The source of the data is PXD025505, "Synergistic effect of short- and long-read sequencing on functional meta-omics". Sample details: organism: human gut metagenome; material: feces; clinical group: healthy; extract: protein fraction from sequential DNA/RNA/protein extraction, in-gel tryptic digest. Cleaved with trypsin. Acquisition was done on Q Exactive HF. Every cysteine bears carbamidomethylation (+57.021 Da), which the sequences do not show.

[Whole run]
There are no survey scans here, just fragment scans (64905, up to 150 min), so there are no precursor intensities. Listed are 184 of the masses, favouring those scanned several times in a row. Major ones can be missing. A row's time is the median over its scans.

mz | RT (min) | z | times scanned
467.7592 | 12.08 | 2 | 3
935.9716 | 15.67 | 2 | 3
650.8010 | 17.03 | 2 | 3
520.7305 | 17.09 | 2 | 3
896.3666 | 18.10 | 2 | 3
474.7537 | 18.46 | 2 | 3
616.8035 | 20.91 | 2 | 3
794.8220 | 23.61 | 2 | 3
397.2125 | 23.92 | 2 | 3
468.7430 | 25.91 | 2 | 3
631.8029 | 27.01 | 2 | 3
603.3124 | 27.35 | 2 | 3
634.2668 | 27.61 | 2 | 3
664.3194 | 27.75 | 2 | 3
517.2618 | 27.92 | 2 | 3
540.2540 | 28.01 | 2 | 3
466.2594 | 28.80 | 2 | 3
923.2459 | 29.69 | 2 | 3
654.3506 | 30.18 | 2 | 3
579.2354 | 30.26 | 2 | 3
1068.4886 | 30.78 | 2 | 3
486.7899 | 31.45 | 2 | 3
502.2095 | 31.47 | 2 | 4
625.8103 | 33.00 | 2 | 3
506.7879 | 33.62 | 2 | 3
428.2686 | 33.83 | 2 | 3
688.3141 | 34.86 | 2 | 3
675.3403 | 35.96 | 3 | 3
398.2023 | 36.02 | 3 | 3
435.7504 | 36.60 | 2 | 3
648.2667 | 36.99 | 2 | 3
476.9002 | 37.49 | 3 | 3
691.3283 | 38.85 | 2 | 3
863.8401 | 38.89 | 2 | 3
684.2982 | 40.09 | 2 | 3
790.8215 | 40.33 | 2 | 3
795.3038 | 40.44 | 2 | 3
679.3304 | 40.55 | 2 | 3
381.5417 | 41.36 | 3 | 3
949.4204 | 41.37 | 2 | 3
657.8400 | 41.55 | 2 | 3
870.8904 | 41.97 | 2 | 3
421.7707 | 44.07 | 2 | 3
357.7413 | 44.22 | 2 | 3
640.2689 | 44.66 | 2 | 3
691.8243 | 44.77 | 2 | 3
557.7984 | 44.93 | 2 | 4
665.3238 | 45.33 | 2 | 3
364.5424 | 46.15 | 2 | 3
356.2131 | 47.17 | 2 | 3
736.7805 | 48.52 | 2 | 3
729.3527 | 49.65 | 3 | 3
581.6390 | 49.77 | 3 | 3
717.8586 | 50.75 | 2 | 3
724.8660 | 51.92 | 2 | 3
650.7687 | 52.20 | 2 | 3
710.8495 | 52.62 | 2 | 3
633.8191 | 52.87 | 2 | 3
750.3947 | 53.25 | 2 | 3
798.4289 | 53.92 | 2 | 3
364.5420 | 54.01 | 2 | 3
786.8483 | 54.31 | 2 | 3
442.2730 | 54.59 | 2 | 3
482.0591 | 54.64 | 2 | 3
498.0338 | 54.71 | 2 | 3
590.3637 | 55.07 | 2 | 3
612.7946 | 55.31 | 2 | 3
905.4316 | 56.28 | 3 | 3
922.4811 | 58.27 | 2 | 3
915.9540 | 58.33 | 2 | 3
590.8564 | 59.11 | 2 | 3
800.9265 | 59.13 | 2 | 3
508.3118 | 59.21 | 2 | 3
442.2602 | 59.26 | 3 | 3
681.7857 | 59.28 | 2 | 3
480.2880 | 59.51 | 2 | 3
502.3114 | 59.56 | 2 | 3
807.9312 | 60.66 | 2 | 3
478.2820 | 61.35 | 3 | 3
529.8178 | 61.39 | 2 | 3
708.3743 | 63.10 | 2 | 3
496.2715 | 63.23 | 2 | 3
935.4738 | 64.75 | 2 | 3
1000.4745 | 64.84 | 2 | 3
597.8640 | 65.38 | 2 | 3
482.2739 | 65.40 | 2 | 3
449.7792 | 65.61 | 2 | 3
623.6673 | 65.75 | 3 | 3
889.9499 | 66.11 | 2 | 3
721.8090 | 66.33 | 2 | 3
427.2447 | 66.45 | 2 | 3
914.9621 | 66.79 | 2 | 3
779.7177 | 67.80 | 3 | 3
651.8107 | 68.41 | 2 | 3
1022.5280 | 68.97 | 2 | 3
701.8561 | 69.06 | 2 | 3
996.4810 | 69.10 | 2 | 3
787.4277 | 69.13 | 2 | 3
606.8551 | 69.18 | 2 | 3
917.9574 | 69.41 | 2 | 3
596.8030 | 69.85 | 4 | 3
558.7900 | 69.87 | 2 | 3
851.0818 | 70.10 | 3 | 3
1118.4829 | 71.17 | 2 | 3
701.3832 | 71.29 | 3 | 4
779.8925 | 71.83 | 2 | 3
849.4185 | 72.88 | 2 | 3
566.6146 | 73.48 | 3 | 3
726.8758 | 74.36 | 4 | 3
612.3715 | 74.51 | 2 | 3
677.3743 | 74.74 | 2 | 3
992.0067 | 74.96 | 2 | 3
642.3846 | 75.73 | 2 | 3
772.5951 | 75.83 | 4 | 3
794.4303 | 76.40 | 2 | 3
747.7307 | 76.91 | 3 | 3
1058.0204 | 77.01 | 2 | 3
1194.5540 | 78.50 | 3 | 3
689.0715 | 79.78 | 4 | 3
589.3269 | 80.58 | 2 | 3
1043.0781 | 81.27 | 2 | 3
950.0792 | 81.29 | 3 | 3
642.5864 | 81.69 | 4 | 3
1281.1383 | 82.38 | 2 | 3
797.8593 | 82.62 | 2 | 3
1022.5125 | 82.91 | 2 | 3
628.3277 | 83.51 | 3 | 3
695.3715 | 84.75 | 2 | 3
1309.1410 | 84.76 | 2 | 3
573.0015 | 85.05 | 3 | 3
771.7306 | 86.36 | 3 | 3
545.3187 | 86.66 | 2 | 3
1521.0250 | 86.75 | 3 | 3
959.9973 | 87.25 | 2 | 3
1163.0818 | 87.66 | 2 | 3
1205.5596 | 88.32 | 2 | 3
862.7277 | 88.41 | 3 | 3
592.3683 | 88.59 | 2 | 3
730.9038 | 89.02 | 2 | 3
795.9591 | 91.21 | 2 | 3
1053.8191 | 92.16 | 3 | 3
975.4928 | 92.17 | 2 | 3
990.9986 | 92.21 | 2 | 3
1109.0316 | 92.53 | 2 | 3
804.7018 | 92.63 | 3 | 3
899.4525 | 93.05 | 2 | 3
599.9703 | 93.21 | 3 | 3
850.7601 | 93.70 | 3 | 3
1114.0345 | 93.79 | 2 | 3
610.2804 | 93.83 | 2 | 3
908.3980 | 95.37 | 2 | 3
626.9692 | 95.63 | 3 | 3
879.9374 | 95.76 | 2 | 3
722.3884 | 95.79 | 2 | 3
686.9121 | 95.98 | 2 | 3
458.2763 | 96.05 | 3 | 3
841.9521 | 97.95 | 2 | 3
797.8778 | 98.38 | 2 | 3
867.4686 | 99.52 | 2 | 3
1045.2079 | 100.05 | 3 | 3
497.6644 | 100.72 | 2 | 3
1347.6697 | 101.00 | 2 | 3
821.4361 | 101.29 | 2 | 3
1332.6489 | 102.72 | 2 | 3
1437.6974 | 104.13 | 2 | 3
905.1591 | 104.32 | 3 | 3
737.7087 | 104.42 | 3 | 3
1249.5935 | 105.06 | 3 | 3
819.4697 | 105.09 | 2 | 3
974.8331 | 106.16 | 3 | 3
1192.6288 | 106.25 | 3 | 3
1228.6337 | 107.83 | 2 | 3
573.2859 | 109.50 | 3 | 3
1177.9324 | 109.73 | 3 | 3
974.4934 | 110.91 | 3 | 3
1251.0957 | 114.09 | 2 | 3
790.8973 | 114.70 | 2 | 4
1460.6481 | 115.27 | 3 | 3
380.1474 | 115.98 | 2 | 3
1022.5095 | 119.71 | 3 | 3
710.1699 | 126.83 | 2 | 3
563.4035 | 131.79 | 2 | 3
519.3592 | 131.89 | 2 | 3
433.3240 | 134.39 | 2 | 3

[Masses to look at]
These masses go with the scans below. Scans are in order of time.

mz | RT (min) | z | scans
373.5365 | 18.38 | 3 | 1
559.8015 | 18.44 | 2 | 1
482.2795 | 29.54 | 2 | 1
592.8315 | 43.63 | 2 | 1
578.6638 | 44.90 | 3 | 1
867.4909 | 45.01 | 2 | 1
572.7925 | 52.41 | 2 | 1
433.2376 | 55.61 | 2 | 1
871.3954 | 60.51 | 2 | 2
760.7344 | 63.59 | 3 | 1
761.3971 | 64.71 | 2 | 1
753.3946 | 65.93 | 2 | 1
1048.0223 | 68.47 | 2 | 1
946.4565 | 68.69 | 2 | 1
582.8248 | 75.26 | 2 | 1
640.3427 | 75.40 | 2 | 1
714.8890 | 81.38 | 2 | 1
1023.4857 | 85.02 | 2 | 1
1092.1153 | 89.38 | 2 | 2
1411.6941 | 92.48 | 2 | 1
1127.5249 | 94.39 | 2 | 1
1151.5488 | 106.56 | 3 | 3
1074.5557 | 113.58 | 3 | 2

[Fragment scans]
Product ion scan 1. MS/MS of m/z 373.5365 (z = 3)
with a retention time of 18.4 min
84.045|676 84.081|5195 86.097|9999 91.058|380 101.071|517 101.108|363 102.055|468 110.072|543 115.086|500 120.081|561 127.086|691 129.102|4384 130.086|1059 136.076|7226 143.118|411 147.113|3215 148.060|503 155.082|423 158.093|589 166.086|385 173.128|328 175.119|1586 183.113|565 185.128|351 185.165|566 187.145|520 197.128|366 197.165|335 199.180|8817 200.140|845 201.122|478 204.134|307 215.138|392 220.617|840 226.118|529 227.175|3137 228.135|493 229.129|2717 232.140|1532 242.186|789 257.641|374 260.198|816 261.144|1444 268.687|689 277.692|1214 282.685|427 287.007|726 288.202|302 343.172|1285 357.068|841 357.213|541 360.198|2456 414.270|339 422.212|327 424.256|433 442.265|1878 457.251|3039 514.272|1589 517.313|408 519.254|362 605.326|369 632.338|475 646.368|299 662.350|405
Suggested sequence: KLAEYGPQGR, probability 0.99
Matched peaks:
  175.119 y(1)
  232.140 y(2)
  360.198 y(3)
  457.251 y(4)
  229.129 y(4)^2
  514.272 y(5)
  257.641 y(5)^2
  242.186 b(2)
  442.265 b(4)
  605.326 b(5)
  662.350 b(6)
  158.093 y(1)-NH3
  343.172 y(3)-NH3
  220.617 y(4)-NH3^2
  424.256 b(4)-H2O
  101.108 a(1)
  414.270 a(4)
  127.086 GP-CO internal
  155.082 GP internal
  185.128 LA internal
  226.118 PQ internal
  84.045 imm E-H2O
  84.081 imm K-NH3
  86.097 imm L/I
  101.071 imm Q
  102.055 imm E
  136.076 imm Y

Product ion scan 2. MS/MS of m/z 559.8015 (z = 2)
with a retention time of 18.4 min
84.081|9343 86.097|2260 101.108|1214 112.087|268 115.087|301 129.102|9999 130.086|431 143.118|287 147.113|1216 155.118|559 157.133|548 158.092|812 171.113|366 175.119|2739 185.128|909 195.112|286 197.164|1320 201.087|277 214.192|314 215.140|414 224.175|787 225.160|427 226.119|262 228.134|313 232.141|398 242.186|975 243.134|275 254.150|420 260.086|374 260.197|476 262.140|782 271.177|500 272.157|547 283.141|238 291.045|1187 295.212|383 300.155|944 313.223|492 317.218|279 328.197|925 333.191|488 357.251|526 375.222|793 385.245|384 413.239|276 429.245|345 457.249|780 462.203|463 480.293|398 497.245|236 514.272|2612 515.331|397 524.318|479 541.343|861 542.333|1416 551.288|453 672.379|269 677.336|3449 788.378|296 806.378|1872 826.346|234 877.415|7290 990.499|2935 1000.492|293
Same neutral mass as scan 1, at another charge and at about the same time. The peaks in common include that scan's b(2), y(1), y(2), y(4) and y(5).
Suggested sequence: KLAEYGPQGR, probability 0.99
Matched peaks:
  175.119 y(1)
  232.141 y(2)
  457.249 y(4)
  514.272 y(5)
  677.336 y(6)
  806.378 y(7)
  877.415 y(8)
  990.499 y(9)
  242.186 b(2)
  313.223 b(3)
  158.092 y(1)-NH3
  497.245 y(5)-NH3
  224.175 b(2)-H2O
  225.160 b(2)-NH3
  295.212 b(3)-H2O
  101.108 a(1)
  214.192 a(2)
  551.288 parent-NH3^2
  157.133 LA-CO internal
  185.128 LA internal
  201.087 AE internal
  226.119 PQ internal
  283.141 GPQ internal
  84.081 imm K-NH3
  86.097 imm L/I
  112.087 imm R-NH3

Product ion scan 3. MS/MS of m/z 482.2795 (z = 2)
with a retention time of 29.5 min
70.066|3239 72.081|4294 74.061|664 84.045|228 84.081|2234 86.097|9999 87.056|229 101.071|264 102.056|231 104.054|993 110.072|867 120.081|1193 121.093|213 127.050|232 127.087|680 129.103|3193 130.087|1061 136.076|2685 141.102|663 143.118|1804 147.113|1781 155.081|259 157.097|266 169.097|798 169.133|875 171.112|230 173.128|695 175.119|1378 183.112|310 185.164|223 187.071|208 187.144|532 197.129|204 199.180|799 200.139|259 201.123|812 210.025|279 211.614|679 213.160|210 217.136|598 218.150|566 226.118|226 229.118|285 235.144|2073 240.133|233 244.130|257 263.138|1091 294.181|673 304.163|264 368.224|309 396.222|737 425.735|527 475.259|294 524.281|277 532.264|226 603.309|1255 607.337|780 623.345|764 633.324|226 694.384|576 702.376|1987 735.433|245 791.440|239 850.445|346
Suggested sequence: IDKFELAK, probability 0.85
Matched peaks:
  147.113 y(1)
  218.150 y(2)
  735.433 y(6)
  368.224 y(6)^2
  425.735 y(7)^2
  229.118 b(2)
  633.324 b(5)
  129.103 y(1)-H2O
  130.087 y(1)-NH3
  200.139 y(2)-H2O
  244.130 b(4)-NH3^2
  201.123 a(2)
  84.045 imm E-H2O
  84.081 imm K-NH3
  86.097 imm L/I
  102.056 imm E
  120.081 imm F

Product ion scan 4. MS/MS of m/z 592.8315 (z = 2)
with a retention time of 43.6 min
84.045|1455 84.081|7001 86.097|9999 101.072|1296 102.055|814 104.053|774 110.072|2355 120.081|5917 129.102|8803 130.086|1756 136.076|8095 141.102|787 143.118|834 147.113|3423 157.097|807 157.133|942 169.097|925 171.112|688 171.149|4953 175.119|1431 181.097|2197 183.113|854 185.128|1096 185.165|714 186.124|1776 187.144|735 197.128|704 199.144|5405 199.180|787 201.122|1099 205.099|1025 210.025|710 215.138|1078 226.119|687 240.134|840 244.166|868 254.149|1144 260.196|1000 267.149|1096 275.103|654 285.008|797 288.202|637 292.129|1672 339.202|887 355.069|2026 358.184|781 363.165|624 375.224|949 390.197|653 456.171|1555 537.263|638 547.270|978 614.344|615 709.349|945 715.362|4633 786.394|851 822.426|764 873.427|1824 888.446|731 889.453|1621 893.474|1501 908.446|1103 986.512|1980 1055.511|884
Suggested sequence: VVISAPAGN(deam)DLK, probability 0.95
Matched peaks:
  147.113 y(1)
  260.196 y(2)
  375.224 y(3)
  547.270 y(5)
  715.362 y(7)
  358.184 y(7)^2
  786.394 y(8)
  873.427 y(9)
  986.512 y(10)
  199.144 b(2)
  129.102 y(1)-H2O
  130.086 y(1)-NH3
  171.149 a(2)
  226.119 PAG internal
  240.134 APA internal
  456.171 PAGN(deam)D internal
  84.081 imm K-NH3
  86.097 imm L/I

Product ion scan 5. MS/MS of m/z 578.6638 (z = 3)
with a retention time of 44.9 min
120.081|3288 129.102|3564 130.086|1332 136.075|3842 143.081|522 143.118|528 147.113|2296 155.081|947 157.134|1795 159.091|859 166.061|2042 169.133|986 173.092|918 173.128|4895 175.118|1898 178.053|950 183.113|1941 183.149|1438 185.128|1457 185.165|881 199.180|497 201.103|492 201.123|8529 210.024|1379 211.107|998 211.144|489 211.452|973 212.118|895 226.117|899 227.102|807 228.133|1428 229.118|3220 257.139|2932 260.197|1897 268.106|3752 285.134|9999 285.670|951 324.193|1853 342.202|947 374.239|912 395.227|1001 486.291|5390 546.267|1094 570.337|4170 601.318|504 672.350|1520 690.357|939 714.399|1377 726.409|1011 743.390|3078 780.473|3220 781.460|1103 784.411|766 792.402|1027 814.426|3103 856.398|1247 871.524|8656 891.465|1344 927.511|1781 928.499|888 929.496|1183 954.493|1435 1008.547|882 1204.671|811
Suggested sequence: ATAASKPVPMPLPAQVR, probability 0.90
Matched peaks:
  175.118 y(1)
  570.337 y(5)
  285.670 y(5)^2
  780.473 y(7)
  1008.547 y(9)
  1204.671 y(11)
  781.460 y(15)^2
  173.092 b(2)
  726.409 b(8)
  954.493 b(10)
  155.081 b(2)-H2O
  226.117 b(3)-H2O
  257.139 b(6)-NH3^2

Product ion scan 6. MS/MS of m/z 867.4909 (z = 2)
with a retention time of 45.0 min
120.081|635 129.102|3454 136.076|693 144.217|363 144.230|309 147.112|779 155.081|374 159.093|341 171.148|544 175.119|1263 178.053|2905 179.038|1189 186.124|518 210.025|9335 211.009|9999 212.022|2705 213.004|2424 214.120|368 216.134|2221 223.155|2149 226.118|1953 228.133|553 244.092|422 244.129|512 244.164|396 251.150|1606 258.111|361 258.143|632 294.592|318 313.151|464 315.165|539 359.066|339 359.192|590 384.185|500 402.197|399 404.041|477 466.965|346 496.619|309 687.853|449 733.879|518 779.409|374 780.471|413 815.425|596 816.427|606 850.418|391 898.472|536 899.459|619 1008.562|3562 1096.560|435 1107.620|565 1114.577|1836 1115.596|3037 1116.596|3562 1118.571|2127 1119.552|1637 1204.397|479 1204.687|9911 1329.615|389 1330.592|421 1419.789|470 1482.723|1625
The same neutral mass as scan 5, in a different charge state and at about the same time. Recurring here: scan 5's y(1), y(7), y(9) and y(11).
Suggested sequence: ATAASKPVPMPLPAQVR, probability 0.99
Matched peaks:
  175.119 y(1)
  780.471 y(7)
  1008.562 y(9)
  1107.620 y(10)
  1204.687 y(11)
  244.129 b(3)
  315.165 b(4)
  402.197 b(5)
  155.081 b(2)-H2O
  226.118 b(3)-H2O
  384.185 b(5)-H2O
  216.134 a(3)

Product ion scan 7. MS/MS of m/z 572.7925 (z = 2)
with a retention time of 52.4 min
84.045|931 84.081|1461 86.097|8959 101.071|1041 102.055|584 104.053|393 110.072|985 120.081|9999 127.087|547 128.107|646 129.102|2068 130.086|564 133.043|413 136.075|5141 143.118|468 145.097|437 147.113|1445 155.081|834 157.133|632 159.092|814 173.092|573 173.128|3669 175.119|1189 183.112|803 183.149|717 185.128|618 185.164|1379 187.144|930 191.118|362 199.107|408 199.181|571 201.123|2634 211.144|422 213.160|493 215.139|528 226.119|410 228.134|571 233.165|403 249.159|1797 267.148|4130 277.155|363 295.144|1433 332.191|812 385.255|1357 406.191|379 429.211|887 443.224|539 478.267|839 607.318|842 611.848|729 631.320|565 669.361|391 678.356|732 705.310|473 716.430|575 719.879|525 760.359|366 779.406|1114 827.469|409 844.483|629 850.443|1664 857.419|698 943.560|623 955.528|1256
Suggested sequence: FFATAFQNAK, probability 0.95
Matched peaks:
  147.113 y(1)
  332.191 y(3)
  607.318 y(5)
  678.356 y(6)
  779.406 y(7)
  850.443 y(8)
  295.144 b(2)
  129.102 y(1)-H2O
  130.086 y(1)-NH3
  201.123 y(2)-NH3
  443.224 y(4)-NH3
  267.148 a(2)
  84.045 imm Q-NH3
  84.081 imm K-NH3
  101.071 imm Q
  120.081 imm F

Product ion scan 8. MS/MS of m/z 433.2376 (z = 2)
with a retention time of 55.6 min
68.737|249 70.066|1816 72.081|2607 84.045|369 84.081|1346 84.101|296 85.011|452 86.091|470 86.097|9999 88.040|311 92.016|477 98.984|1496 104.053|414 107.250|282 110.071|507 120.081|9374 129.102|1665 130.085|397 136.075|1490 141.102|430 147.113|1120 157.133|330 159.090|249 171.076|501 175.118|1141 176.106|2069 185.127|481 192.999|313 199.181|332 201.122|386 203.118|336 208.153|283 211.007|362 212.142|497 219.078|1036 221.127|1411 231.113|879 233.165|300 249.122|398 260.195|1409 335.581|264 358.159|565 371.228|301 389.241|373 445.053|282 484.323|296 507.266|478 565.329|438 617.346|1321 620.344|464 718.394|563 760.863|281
Suggested sequence: FTLDELK, probability 0.98
Matched peaks:
  147.113 y(1)
  260.195 y(2)
  389.241 y(3)
  617.346 y(5)
  718.394 y(6)
  249.122 b(2)
  129.102 y(1)-H2O
  130.085 y(1)-NH3
  371.228 y(3)-H2O
  231.113 b(2)-H2O
  221.127 a(2)
  358.159 LDE internal
  84.045 imm E-H2O
  84.081 imm K-NH3
  86.097 imm L/I
  88.040 imm D
  120.081 imm F

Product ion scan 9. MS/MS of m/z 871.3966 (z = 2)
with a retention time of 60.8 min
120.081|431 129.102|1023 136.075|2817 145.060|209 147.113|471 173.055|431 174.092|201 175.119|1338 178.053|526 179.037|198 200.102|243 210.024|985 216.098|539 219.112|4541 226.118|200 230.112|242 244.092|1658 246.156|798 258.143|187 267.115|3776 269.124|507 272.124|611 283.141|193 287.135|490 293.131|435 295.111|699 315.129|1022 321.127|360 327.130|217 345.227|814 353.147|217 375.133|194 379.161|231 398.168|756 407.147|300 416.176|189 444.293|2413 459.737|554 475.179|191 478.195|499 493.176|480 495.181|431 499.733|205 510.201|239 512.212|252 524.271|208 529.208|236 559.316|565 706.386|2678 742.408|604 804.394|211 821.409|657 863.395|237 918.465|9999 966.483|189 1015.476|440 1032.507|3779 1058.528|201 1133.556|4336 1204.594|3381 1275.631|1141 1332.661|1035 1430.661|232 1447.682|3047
Suggested sequence: YMN(deam)GAATNPDFDVVAR, probability 0.99
Matched peaks:
  175.119 y(1)
  246.156 y(2)
  345.227 y(3)
  444.293 y(4)
  559.316 y(5)
  706.386 y(6)
  821.409 y(7)
  918.465 y(8)
  459.737 y(8)^2
  1032.507 y(9)
  1133.556 y(10)
  1204.594 y(11)
  1275.631 y(12)
  1332.661 y(13)
  1447.682 y(14)
  295.111 b(2)
  804.394 y(7)-NH3
  1015.476 y(9)-NH3
  1430.661 y(14)-NH3
  267.115 a(2)
  145.060 N(deam)G-CO internal
  173.055 N(deam)G internal
  200.102 GAA internal
  216.098 TN internal
  244.092 N(deam)GA internal
  269.124 ATN-H2O internal
  287.135 ATN internal
  315.129 N(deam)GAA internal
  327.130 NPD internal
  375.133 MN(deam)GA internal
  475.179 PDFD internal
  120.081 imm F
  136.075 imm Y

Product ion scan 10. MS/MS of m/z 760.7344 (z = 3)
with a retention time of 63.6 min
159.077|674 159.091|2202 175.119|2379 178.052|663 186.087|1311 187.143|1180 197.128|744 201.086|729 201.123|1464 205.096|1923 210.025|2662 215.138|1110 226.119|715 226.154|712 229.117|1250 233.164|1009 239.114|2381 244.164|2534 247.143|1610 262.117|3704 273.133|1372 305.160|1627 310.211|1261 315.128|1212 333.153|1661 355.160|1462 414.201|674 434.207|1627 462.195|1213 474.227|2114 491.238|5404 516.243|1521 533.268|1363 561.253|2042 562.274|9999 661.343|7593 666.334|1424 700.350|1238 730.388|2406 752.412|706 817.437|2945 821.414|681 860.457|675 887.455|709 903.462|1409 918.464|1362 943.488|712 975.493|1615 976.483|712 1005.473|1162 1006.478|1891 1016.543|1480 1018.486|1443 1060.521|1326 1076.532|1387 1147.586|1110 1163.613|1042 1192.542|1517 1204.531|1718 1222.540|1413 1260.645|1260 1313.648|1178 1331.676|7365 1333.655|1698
Suggested sequence: FGGAEVFIKPASTGTGVVAGGAMR, probability 0.99
Matched peaks:
  175.119 y(1)
  491.238 y(5)
  562.274 y(6)
  661.343 y(7)
  817.437 y(9)
  975.493 y(11)
  1076.532 y(12)
  1331.676 y(15)
  666.334 y(15)^2
  730.388 y(16)^2
  860.457 y(18)^2
  205.096 b(2)
  262.117 b(3)
  333.153 b(4)
  462.195 b(5)
  821.414 b(8)
  273.133 y(6)-NH3^2
  1313.648 y(15)-H2O
  943.488 b(21)-H2O^2
  305.160 a(4)
  159.077 AS internal
  186.087 GGA internal
  201.086 AE internal
  201.123 EV-CO internal
  226.154 KP internal
  229.117 EV internal
  247.143 VF internal
  315.128 GGAE internal

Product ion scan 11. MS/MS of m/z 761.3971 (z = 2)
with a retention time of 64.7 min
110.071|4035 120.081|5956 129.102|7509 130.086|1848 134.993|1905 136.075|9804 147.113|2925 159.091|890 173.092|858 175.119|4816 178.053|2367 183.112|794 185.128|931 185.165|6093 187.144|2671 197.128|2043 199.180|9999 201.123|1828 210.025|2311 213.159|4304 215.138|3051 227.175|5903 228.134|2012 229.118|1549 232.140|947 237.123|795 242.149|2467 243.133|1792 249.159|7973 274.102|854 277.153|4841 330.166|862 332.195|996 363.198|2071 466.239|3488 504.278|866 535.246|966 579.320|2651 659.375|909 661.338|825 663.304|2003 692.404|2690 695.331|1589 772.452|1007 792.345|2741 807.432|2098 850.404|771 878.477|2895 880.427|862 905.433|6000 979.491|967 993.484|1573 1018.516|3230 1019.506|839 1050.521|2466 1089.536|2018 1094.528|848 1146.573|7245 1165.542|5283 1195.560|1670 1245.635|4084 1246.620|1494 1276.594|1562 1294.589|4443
Suggested sequence: LYVGAILEQGDTSR, probability 0.99
Matched peaks:
  175.119 y(1)
  363.198 y(3)
  535.246 y(5)
  663.304 y(6)
  792.345 y(7)
  905.433 y(8)
  1018.516 y(9)
  1089.536 y(10)
  1146.573 y(11)
  1245.635 y(12)
  277.153 b(2)
  504.278 b(5)
  249.159 a(2)
  228.134 VGA internal
  242.149 GAI internal
  274.102 GDT internal
  136.075 imm Y

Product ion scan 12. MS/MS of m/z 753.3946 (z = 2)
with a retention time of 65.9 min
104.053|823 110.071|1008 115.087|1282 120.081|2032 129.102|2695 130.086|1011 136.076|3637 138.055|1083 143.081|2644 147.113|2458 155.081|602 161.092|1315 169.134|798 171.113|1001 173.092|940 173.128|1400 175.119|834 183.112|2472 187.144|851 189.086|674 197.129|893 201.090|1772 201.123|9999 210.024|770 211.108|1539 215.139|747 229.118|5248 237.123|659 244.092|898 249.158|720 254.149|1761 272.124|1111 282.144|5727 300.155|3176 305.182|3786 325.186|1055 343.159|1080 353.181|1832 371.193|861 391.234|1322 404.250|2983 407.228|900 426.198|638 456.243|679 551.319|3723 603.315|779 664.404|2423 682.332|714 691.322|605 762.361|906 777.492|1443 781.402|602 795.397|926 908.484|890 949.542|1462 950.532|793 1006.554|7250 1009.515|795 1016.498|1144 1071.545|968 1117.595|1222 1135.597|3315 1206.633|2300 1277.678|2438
Suggested sequence: EVAAEGGDILFVGTK, probability 0.99
Matched peaks:
  147.113 y(1)
  305.182 y(3)
  404.250 y(4)
  551.319 y(5)
  664.404 y(6)
  777.492 y(7)
  949.542 y(9)
  1006.554 y(10)
  1135.597 y(11)
  1206.633 y(12)
  1277.678 y(13)
  229.118 b(2)
  300.155 b(3)
  371.193 b(4)
  129.102 y(1)-H2O
  130.086 y(1)-NH3
  1117.595 y(11)-H2O
  211.108 b(2)-H2O
  282.144 b(3)-H2O
  353.181 b(4)-H2O
  201.123 a(2)
  115.087 AA-CO internal
  143.081 AA internal
  171.113 VA internal
  244.092 EGG internal
  272.124 AAE internal
  343.159 GGDI internal
  120.081 imm F

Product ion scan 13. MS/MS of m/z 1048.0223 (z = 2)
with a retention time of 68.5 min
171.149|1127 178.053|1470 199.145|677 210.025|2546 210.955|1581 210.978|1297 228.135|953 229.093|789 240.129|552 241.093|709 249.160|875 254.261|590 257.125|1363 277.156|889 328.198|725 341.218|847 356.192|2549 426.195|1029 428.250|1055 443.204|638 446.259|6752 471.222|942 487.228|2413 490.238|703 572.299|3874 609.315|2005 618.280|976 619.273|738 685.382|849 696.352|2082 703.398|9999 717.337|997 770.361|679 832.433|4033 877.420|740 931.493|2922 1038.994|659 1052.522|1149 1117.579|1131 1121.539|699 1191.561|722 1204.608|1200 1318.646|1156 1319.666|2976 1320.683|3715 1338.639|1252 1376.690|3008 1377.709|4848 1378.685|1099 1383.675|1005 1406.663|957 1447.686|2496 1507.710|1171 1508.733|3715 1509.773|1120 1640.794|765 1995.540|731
Suggested sequence: VVAGGAMMGPAVENLSYPTTK with an M+2 precursor, probability 0.90
Matched peaks:
  446.259 y(4)
  609.315 y(5)
  696.352 y(6)
  1052.522 y(9)
  1319.666 y(12)
  1376.690 y(13)
  1507.710 y(14)
  199.145 b(2)
  717.337 b(8)
  428.250 y(4)-H2O
  1204.608 y(11)-H2O
  171.149 a(2)

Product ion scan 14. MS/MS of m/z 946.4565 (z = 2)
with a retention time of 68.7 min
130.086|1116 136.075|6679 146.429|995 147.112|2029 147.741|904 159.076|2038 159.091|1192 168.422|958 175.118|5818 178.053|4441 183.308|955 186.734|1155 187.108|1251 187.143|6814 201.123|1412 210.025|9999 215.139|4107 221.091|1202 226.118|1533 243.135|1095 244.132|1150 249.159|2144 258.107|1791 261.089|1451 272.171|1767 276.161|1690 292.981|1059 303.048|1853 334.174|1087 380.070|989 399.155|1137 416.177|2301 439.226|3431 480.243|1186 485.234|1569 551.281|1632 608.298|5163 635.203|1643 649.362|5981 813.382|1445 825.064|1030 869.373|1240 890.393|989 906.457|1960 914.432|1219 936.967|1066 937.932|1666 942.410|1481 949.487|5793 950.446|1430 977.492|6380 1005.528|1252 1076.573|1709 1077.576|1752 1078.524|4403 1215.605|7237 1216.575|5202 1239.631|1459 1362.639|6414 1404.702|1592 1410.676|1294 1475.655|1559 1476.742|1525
Suggested sequence: SAQELFHENWPIYTR with an M+1 precursor, probability 0.99
Matched peaks:
  175.118 y(1)
  276.161 y(2)
  439.226 y(3)
  649.362 y(5)
  949.487 y(7)
  1078.524 y(8)
  1215.605 y(9)
  608.298 y(9)^2
  1362.639 y(10)
  159.076 b(2)
  416.177 b(4)
  813.382 b(7)
  942.410 b(8)
  399.155 b(4)-NH3
  914.432 a(8)
  936.967 parent-H2O^2
  136.075 imm Y
  159.091 imm W

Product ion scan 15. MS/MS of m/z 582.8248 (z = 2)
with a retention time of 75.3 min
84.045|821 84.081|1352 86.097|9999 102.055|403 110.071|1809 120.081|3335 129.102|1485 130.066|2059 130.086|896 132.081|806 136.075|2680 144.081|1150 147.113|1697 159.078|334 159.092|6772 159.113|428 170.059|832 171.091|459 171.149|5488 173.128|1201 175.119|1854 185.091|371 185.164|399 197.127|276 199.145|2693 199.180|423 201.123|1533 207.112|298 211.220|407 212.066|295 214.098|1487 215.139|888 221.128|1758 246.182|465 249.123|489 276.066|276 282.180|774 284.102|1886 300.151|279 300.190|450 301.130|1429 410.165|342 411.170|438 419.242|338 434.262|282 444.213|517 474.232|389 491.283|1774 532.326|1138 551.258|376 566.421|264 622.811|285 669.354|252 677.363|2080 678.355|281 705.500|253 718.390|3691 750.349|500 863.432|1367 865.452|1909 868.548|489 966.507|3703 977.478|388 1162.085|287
Suggested sequence: VVTFGELMIR, probability 0.95
Matched peaks:
  175.119 y(1)
  419.242 y(3)
  532.326 y(4)
  718.390 y(6)
  865.452 y(7)
  966.507 y(8)
  199.145 b(2)
  300.190 b(3)
  282.180 b(3)-H2O
  171.149 a(2)
  173.128 VT-CO internal
  201.123 VT internal
  221.128 TF-CO internal
  249.123 TF internal
  84.045 imm E-H2O
  86.097 imm L/I
  102.055 imm E
  120.081 imm F

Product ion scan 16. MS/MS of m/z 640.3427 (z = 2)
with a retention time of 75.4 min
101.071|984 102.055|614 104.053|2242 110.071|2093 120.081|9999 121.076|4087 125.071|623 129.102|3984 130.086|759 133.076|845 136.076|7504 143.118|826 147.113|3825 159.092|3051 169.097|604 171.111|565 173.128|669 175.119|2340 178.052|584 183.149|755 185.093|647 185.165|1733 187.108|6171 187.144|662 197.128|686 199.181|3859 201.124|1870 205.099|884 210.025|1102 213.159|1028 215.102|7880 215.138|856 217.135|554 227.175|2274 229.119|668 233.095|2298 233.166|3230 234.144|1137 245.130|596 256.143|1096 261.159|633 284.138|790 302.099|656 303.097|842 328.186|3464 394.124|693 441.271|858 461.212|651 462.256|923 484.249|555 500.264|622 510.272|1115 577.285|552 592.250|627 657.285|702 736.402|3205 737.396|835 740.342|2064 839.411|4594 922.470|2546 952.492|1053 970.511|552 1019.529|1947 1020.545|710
Suggested sequence: DVLIVYDDLSK, probability 0.99
Matched peaks:
  147.113 y(1)
  234.144 y(2)
  462.256 y(4)
  577.285 y(5)
  740.342 y(6)
  839.411 y(7)
  952.492 y(8)
  215.102 b(2)
  328.186 b(3)
  441.271 b(4)
  129.102 y(1)-H2O
  130.086 y(1)-NH3
  187.108 a(2)
  394.124 YDD internal
  136.076 imm Y

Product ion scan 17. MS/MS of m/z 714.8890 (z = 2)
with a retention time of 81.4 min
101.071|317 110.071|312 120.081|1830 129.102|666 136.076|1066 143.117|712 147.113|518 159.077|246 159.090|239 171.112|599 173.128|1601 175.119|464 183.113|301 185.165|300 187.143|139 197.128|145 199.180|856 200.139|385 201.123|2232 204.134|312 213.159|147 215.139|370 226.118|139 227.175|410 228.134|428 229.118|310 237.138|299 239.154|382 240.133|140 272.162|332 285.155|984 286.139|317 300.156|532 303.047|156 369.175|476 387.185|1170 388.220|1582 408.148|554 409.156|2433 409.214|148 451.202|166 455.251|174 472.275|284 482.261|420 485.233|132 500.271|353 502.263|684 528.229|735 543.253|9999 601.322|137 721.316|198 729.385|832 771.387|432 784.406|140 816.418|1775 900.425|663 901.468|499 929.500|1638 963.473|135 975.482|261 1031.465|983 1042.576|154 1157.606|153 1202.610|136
Suggested sequence: SLADILSGAVNPSGK, probability 0.99
Matched peaks:
  147.113 y(1)
  204.134 y(2)
  388.220 y(4)
  502.263 y(5)
  601.322 y(6)
  729.385 y(8)
  816.418 y(9)
  929.500 y(10)
  1042.576 y(11)
  1157.606 y(12)
  201.123 b(2)
  272.162 b(3)
  387.185 b(4)
  500.271 b(5)
  129.102 y(1)-H2O
  485.233 y(5)-NH3
  183.113 b(2)-H2O
  369.175 b(4)-H2O
  482.261 b(5)-H2O
  173.128 a(2)
  472.275 a(5)
  228.134 GAV internal
  285.155 AVN internal
  300.156 LAD internal

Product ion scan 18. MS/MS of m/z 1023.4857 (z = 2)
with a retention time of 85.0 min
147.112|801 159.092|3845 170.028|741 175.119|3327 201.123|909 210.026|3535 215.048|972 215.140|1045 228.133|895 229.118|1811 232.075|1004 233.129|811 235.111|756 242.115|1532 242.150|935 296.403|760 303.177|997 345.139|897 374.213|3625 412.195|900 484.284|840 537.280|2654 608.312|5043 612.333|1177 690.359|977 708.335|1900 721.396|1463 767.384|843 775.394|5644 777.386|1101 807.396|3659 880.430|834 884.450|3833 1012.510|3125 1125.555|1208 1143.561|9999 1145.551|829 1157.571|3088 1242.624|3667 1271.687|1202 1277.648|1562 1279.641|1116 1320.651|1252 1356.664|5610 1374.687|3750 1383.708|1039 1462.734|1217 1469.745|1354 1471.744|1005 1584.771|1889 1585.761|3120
Suggested sequence: ACTQDLNVMQYIAYAQR with an M+1 precursor, probability 0.99
Matched peaks:
  175.119 y(1)
  303.177 y(2)
  374.213 y(3)
  537.280 y(4)
  608.312 y(5)
  721.396 y(6)
  884.450 y(7)
  1012.510 y(8)
  1143.561 y(9)
  1242.624 y(10)
  1356.664 y(11)
  1469.745 y(12)
  1584.771 y(13)
  232.075 b(2)
  201.123 DL-CO internal
  228.133 LN internal
  229.118 DL internal
  345.139 TQD internal
  1585.761 y(13) isotope

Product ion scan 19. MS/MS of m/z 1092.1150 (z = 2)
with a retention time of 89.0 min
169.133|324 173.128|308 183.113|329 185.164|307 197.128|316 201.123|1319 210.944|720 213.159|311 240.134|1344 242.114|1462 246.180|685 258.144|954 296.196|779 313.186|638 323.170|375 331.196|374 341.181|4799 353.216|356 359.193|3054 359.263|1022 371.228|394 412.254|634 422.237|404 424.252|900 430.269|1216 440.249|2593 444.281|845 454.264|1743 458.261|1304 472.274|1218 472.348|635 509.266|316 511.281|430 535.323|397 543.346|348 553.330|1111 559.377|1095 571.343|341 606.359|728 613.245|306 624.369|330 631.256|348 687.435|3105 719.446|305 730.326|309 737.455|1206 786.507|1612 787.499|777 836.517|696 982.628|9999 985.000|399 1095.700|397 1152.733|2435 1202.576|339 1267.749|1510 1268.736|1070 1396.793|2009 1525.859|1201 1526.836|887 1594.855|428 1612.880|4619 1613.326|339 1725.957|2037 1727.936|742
Suggested sequence: VTGTVISEEDGLPVVGASILVK, probability 0.99
Matched peaks:
  246.180 y(2)
  359.263 y(3)
  472.348 y(4)
  559.377 y(5)
  687.435 y(7)
  786.507 y(8)
  982.628 y(10)
  1095.700 y(11)
  1152.733 y(12)
  1267.749 y(13)
  1396.793 y(14)
  1525.859 y(15)
  1612.880 y(16)
  1725.957 y(17)
  201.123 b(2)
  258.144 b(3)
  359.193 b(4)
  458.261 b(5)
  571.343 b(6)
  1594.855 y(16)-H2O
  183.113 b(2)-H2O
  240.134 b(3)-H2O
  341.181 b(4)-H2O
  440.249 b(5)-H2O
  553.330 b(6)-H2O
  173.128 a(2)
  331.196 a(4)
  430.269 a(5)
  543.346 a(6)
  169.133 PV-CO internal
  185.164 VI-CO internal
  197.128 PV internal
  213.159 VI internal
  296.196 PVV internal
  353.216 PVVG internal
  371.228 GTVI internal
  424.252 PVVGA internal

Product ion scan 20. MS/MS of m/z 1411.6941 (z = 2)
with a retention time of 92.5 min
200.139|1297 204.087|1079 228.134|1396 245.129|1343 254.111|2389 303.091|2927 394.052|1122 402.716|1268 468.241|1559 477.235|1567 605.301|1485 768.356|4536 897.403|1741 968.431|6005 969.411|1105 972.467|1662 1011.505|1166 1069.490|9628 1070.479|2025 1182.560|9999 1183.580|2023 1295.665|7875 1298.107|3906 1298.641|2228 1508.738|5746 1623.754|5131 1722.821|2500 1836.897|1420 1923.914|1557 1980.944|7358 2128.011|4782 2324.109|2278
Suggested sequence: NLPSSPVFGSNVDNVLLTAEYQTSNR, probability 0.90
Matched peaks:
  477.235 y(4)
  605.301 y(5)
  768.356 y(6)
  897.403 y(7)
  968.431 y(8)
  1069.490 y(9)
  1182.560 y(10)
  1295.665 y(11)
  1508.738 y(13)
  1623.754 y(14)
  1722.821 y(15)
  1836.897 y(16)
  1923.914 y(17)
  1980.944 y(18)
  2128.011 y(19)
  2324.109 y(21)
  1298.107 y(24)^2
  228.134 b(2)
  200.139 a(2)
  468.241 PSSPV internal

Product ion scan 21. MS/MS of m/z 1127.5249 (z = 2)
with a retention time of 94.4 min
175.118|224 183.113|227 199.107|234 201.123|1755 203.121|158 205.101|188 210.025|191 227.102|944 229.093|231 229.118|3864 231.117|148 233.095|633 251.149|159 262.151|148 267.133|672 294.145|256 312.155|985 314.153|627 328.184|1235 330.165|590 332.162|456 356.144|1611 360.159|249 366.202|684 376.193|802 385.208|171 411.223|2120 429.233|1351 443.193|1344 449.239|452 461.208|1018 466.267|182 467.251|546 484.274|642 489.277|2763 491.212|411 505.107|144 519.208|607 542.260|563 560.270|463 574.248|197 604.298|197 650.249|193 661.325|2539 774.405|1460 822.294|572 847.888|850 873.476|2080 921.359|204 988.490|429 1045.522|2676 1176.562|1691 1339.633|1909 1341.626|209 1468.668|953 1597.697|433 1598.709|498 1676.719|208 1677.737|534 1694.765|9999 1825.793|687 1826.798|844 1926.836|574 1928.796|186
Suggested sequence: no peptide assigned

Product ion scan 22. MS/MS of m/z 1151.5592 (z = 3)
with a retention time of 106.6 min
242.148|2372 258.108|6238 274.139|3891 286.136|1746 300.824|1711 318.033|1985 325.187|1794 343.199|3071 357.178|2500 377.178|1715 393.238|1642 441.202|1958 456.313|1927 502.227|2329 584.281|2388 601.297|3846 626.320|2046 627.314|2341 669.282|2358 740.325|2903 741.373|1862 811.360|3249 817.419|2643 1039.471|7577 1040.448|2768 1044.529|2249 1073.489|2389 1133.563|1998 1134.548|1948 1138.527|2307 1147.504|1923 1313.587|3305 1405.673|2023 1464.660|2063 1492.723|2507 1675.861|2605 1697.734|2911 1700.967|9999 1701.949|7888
Suggested sequence: ADAIVAAITPGLKEDLCADCDLVVEAAFEDMK with an M+2 precursor, probability 0.60
Matched peaks:
  669.282 y(5)
  740.325 y(6)
  811.360 y(7)
  1039.471 y(9)
  1138.527 y(10)
  626.320 y(11)^2
  258.108 b(3)
  242.148 VAA internal

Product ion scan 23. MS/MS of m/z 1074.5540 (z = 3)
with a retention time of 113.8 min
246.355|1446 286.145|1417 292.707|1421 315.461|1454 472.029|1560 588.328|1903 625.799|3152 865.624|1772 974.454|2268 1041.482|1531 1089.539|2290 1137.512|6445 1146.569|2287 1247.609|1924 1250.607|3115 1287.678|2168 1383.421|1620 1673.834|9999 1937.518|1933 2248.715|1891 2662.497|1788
Suggested sequence: NFIQQEVDYILLAPVTETGWDTVLQEAK with an M+1 precursor, probability 0.90
Matched peaks:
  588.328 y(5)
  1089.539 y(9)
  1146.569 y(10)
  1247.609 y(11)
  1673.834 y(15)
  974.454 b(8)
  1137.512 b(9)
  1250.607 b(10)

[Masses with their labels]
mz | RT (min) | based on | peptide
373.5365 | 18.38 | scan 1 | KLAEYGPQGR
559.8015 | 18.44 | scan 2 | KLAEYGPQGR
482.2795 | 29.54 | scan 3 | IDKFELAK
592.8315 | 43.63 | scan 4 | VVISAPAGN(deam)DLK
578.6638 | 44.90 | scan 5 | ATAASKPVPMPLPAQVR
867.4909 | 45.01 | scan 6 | ATAASKPVPMPLPAQVR
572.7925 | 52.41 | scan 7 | FFATAFQNAK
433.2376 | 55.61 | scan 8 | FTLDELK
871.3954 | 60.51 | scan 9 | YMN(deam)GAATNPDFDVVAR
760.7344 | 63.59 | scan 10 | FGGAEVFIKPASTGTGVVAGGAMR
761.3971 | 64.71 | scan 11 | LYVGAILEQGDTSR
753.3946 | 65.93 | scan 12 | EVAAEGGDILFVGTK
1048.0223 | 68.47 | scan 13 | VVAGGAMMGPAVENLSYPTTK with an M+2 precursor
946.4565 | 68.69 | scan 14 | SAQELFHENWPIYTR with an M+1 precursor
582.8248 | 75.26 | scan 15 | VVTFGELMIR
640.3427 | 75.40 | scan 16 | DVLIVYDDLSK
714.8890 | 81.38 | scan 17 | SLADILSGAVNPSGK
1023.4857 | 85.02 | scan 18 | ACTQDLNVMQYIAYAQR with an M+1 precursor
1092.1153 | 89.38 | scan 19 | VTGTVISEEDGLPVVGASILVK
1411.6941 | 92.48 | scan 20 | NLPSSPVFGSNVDNVLLTAEYQTSNR
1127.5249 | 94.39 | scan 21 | not assigned
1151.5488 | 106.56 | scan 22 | ADAIVAAITPGLKEDLCADCDLVVEAAFEDMK with an M+2 precursor (uncertain)
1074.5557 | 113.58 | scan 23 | NFIQQEVDYILLAPVTETGWDTVLQEAK with an M+1 precursor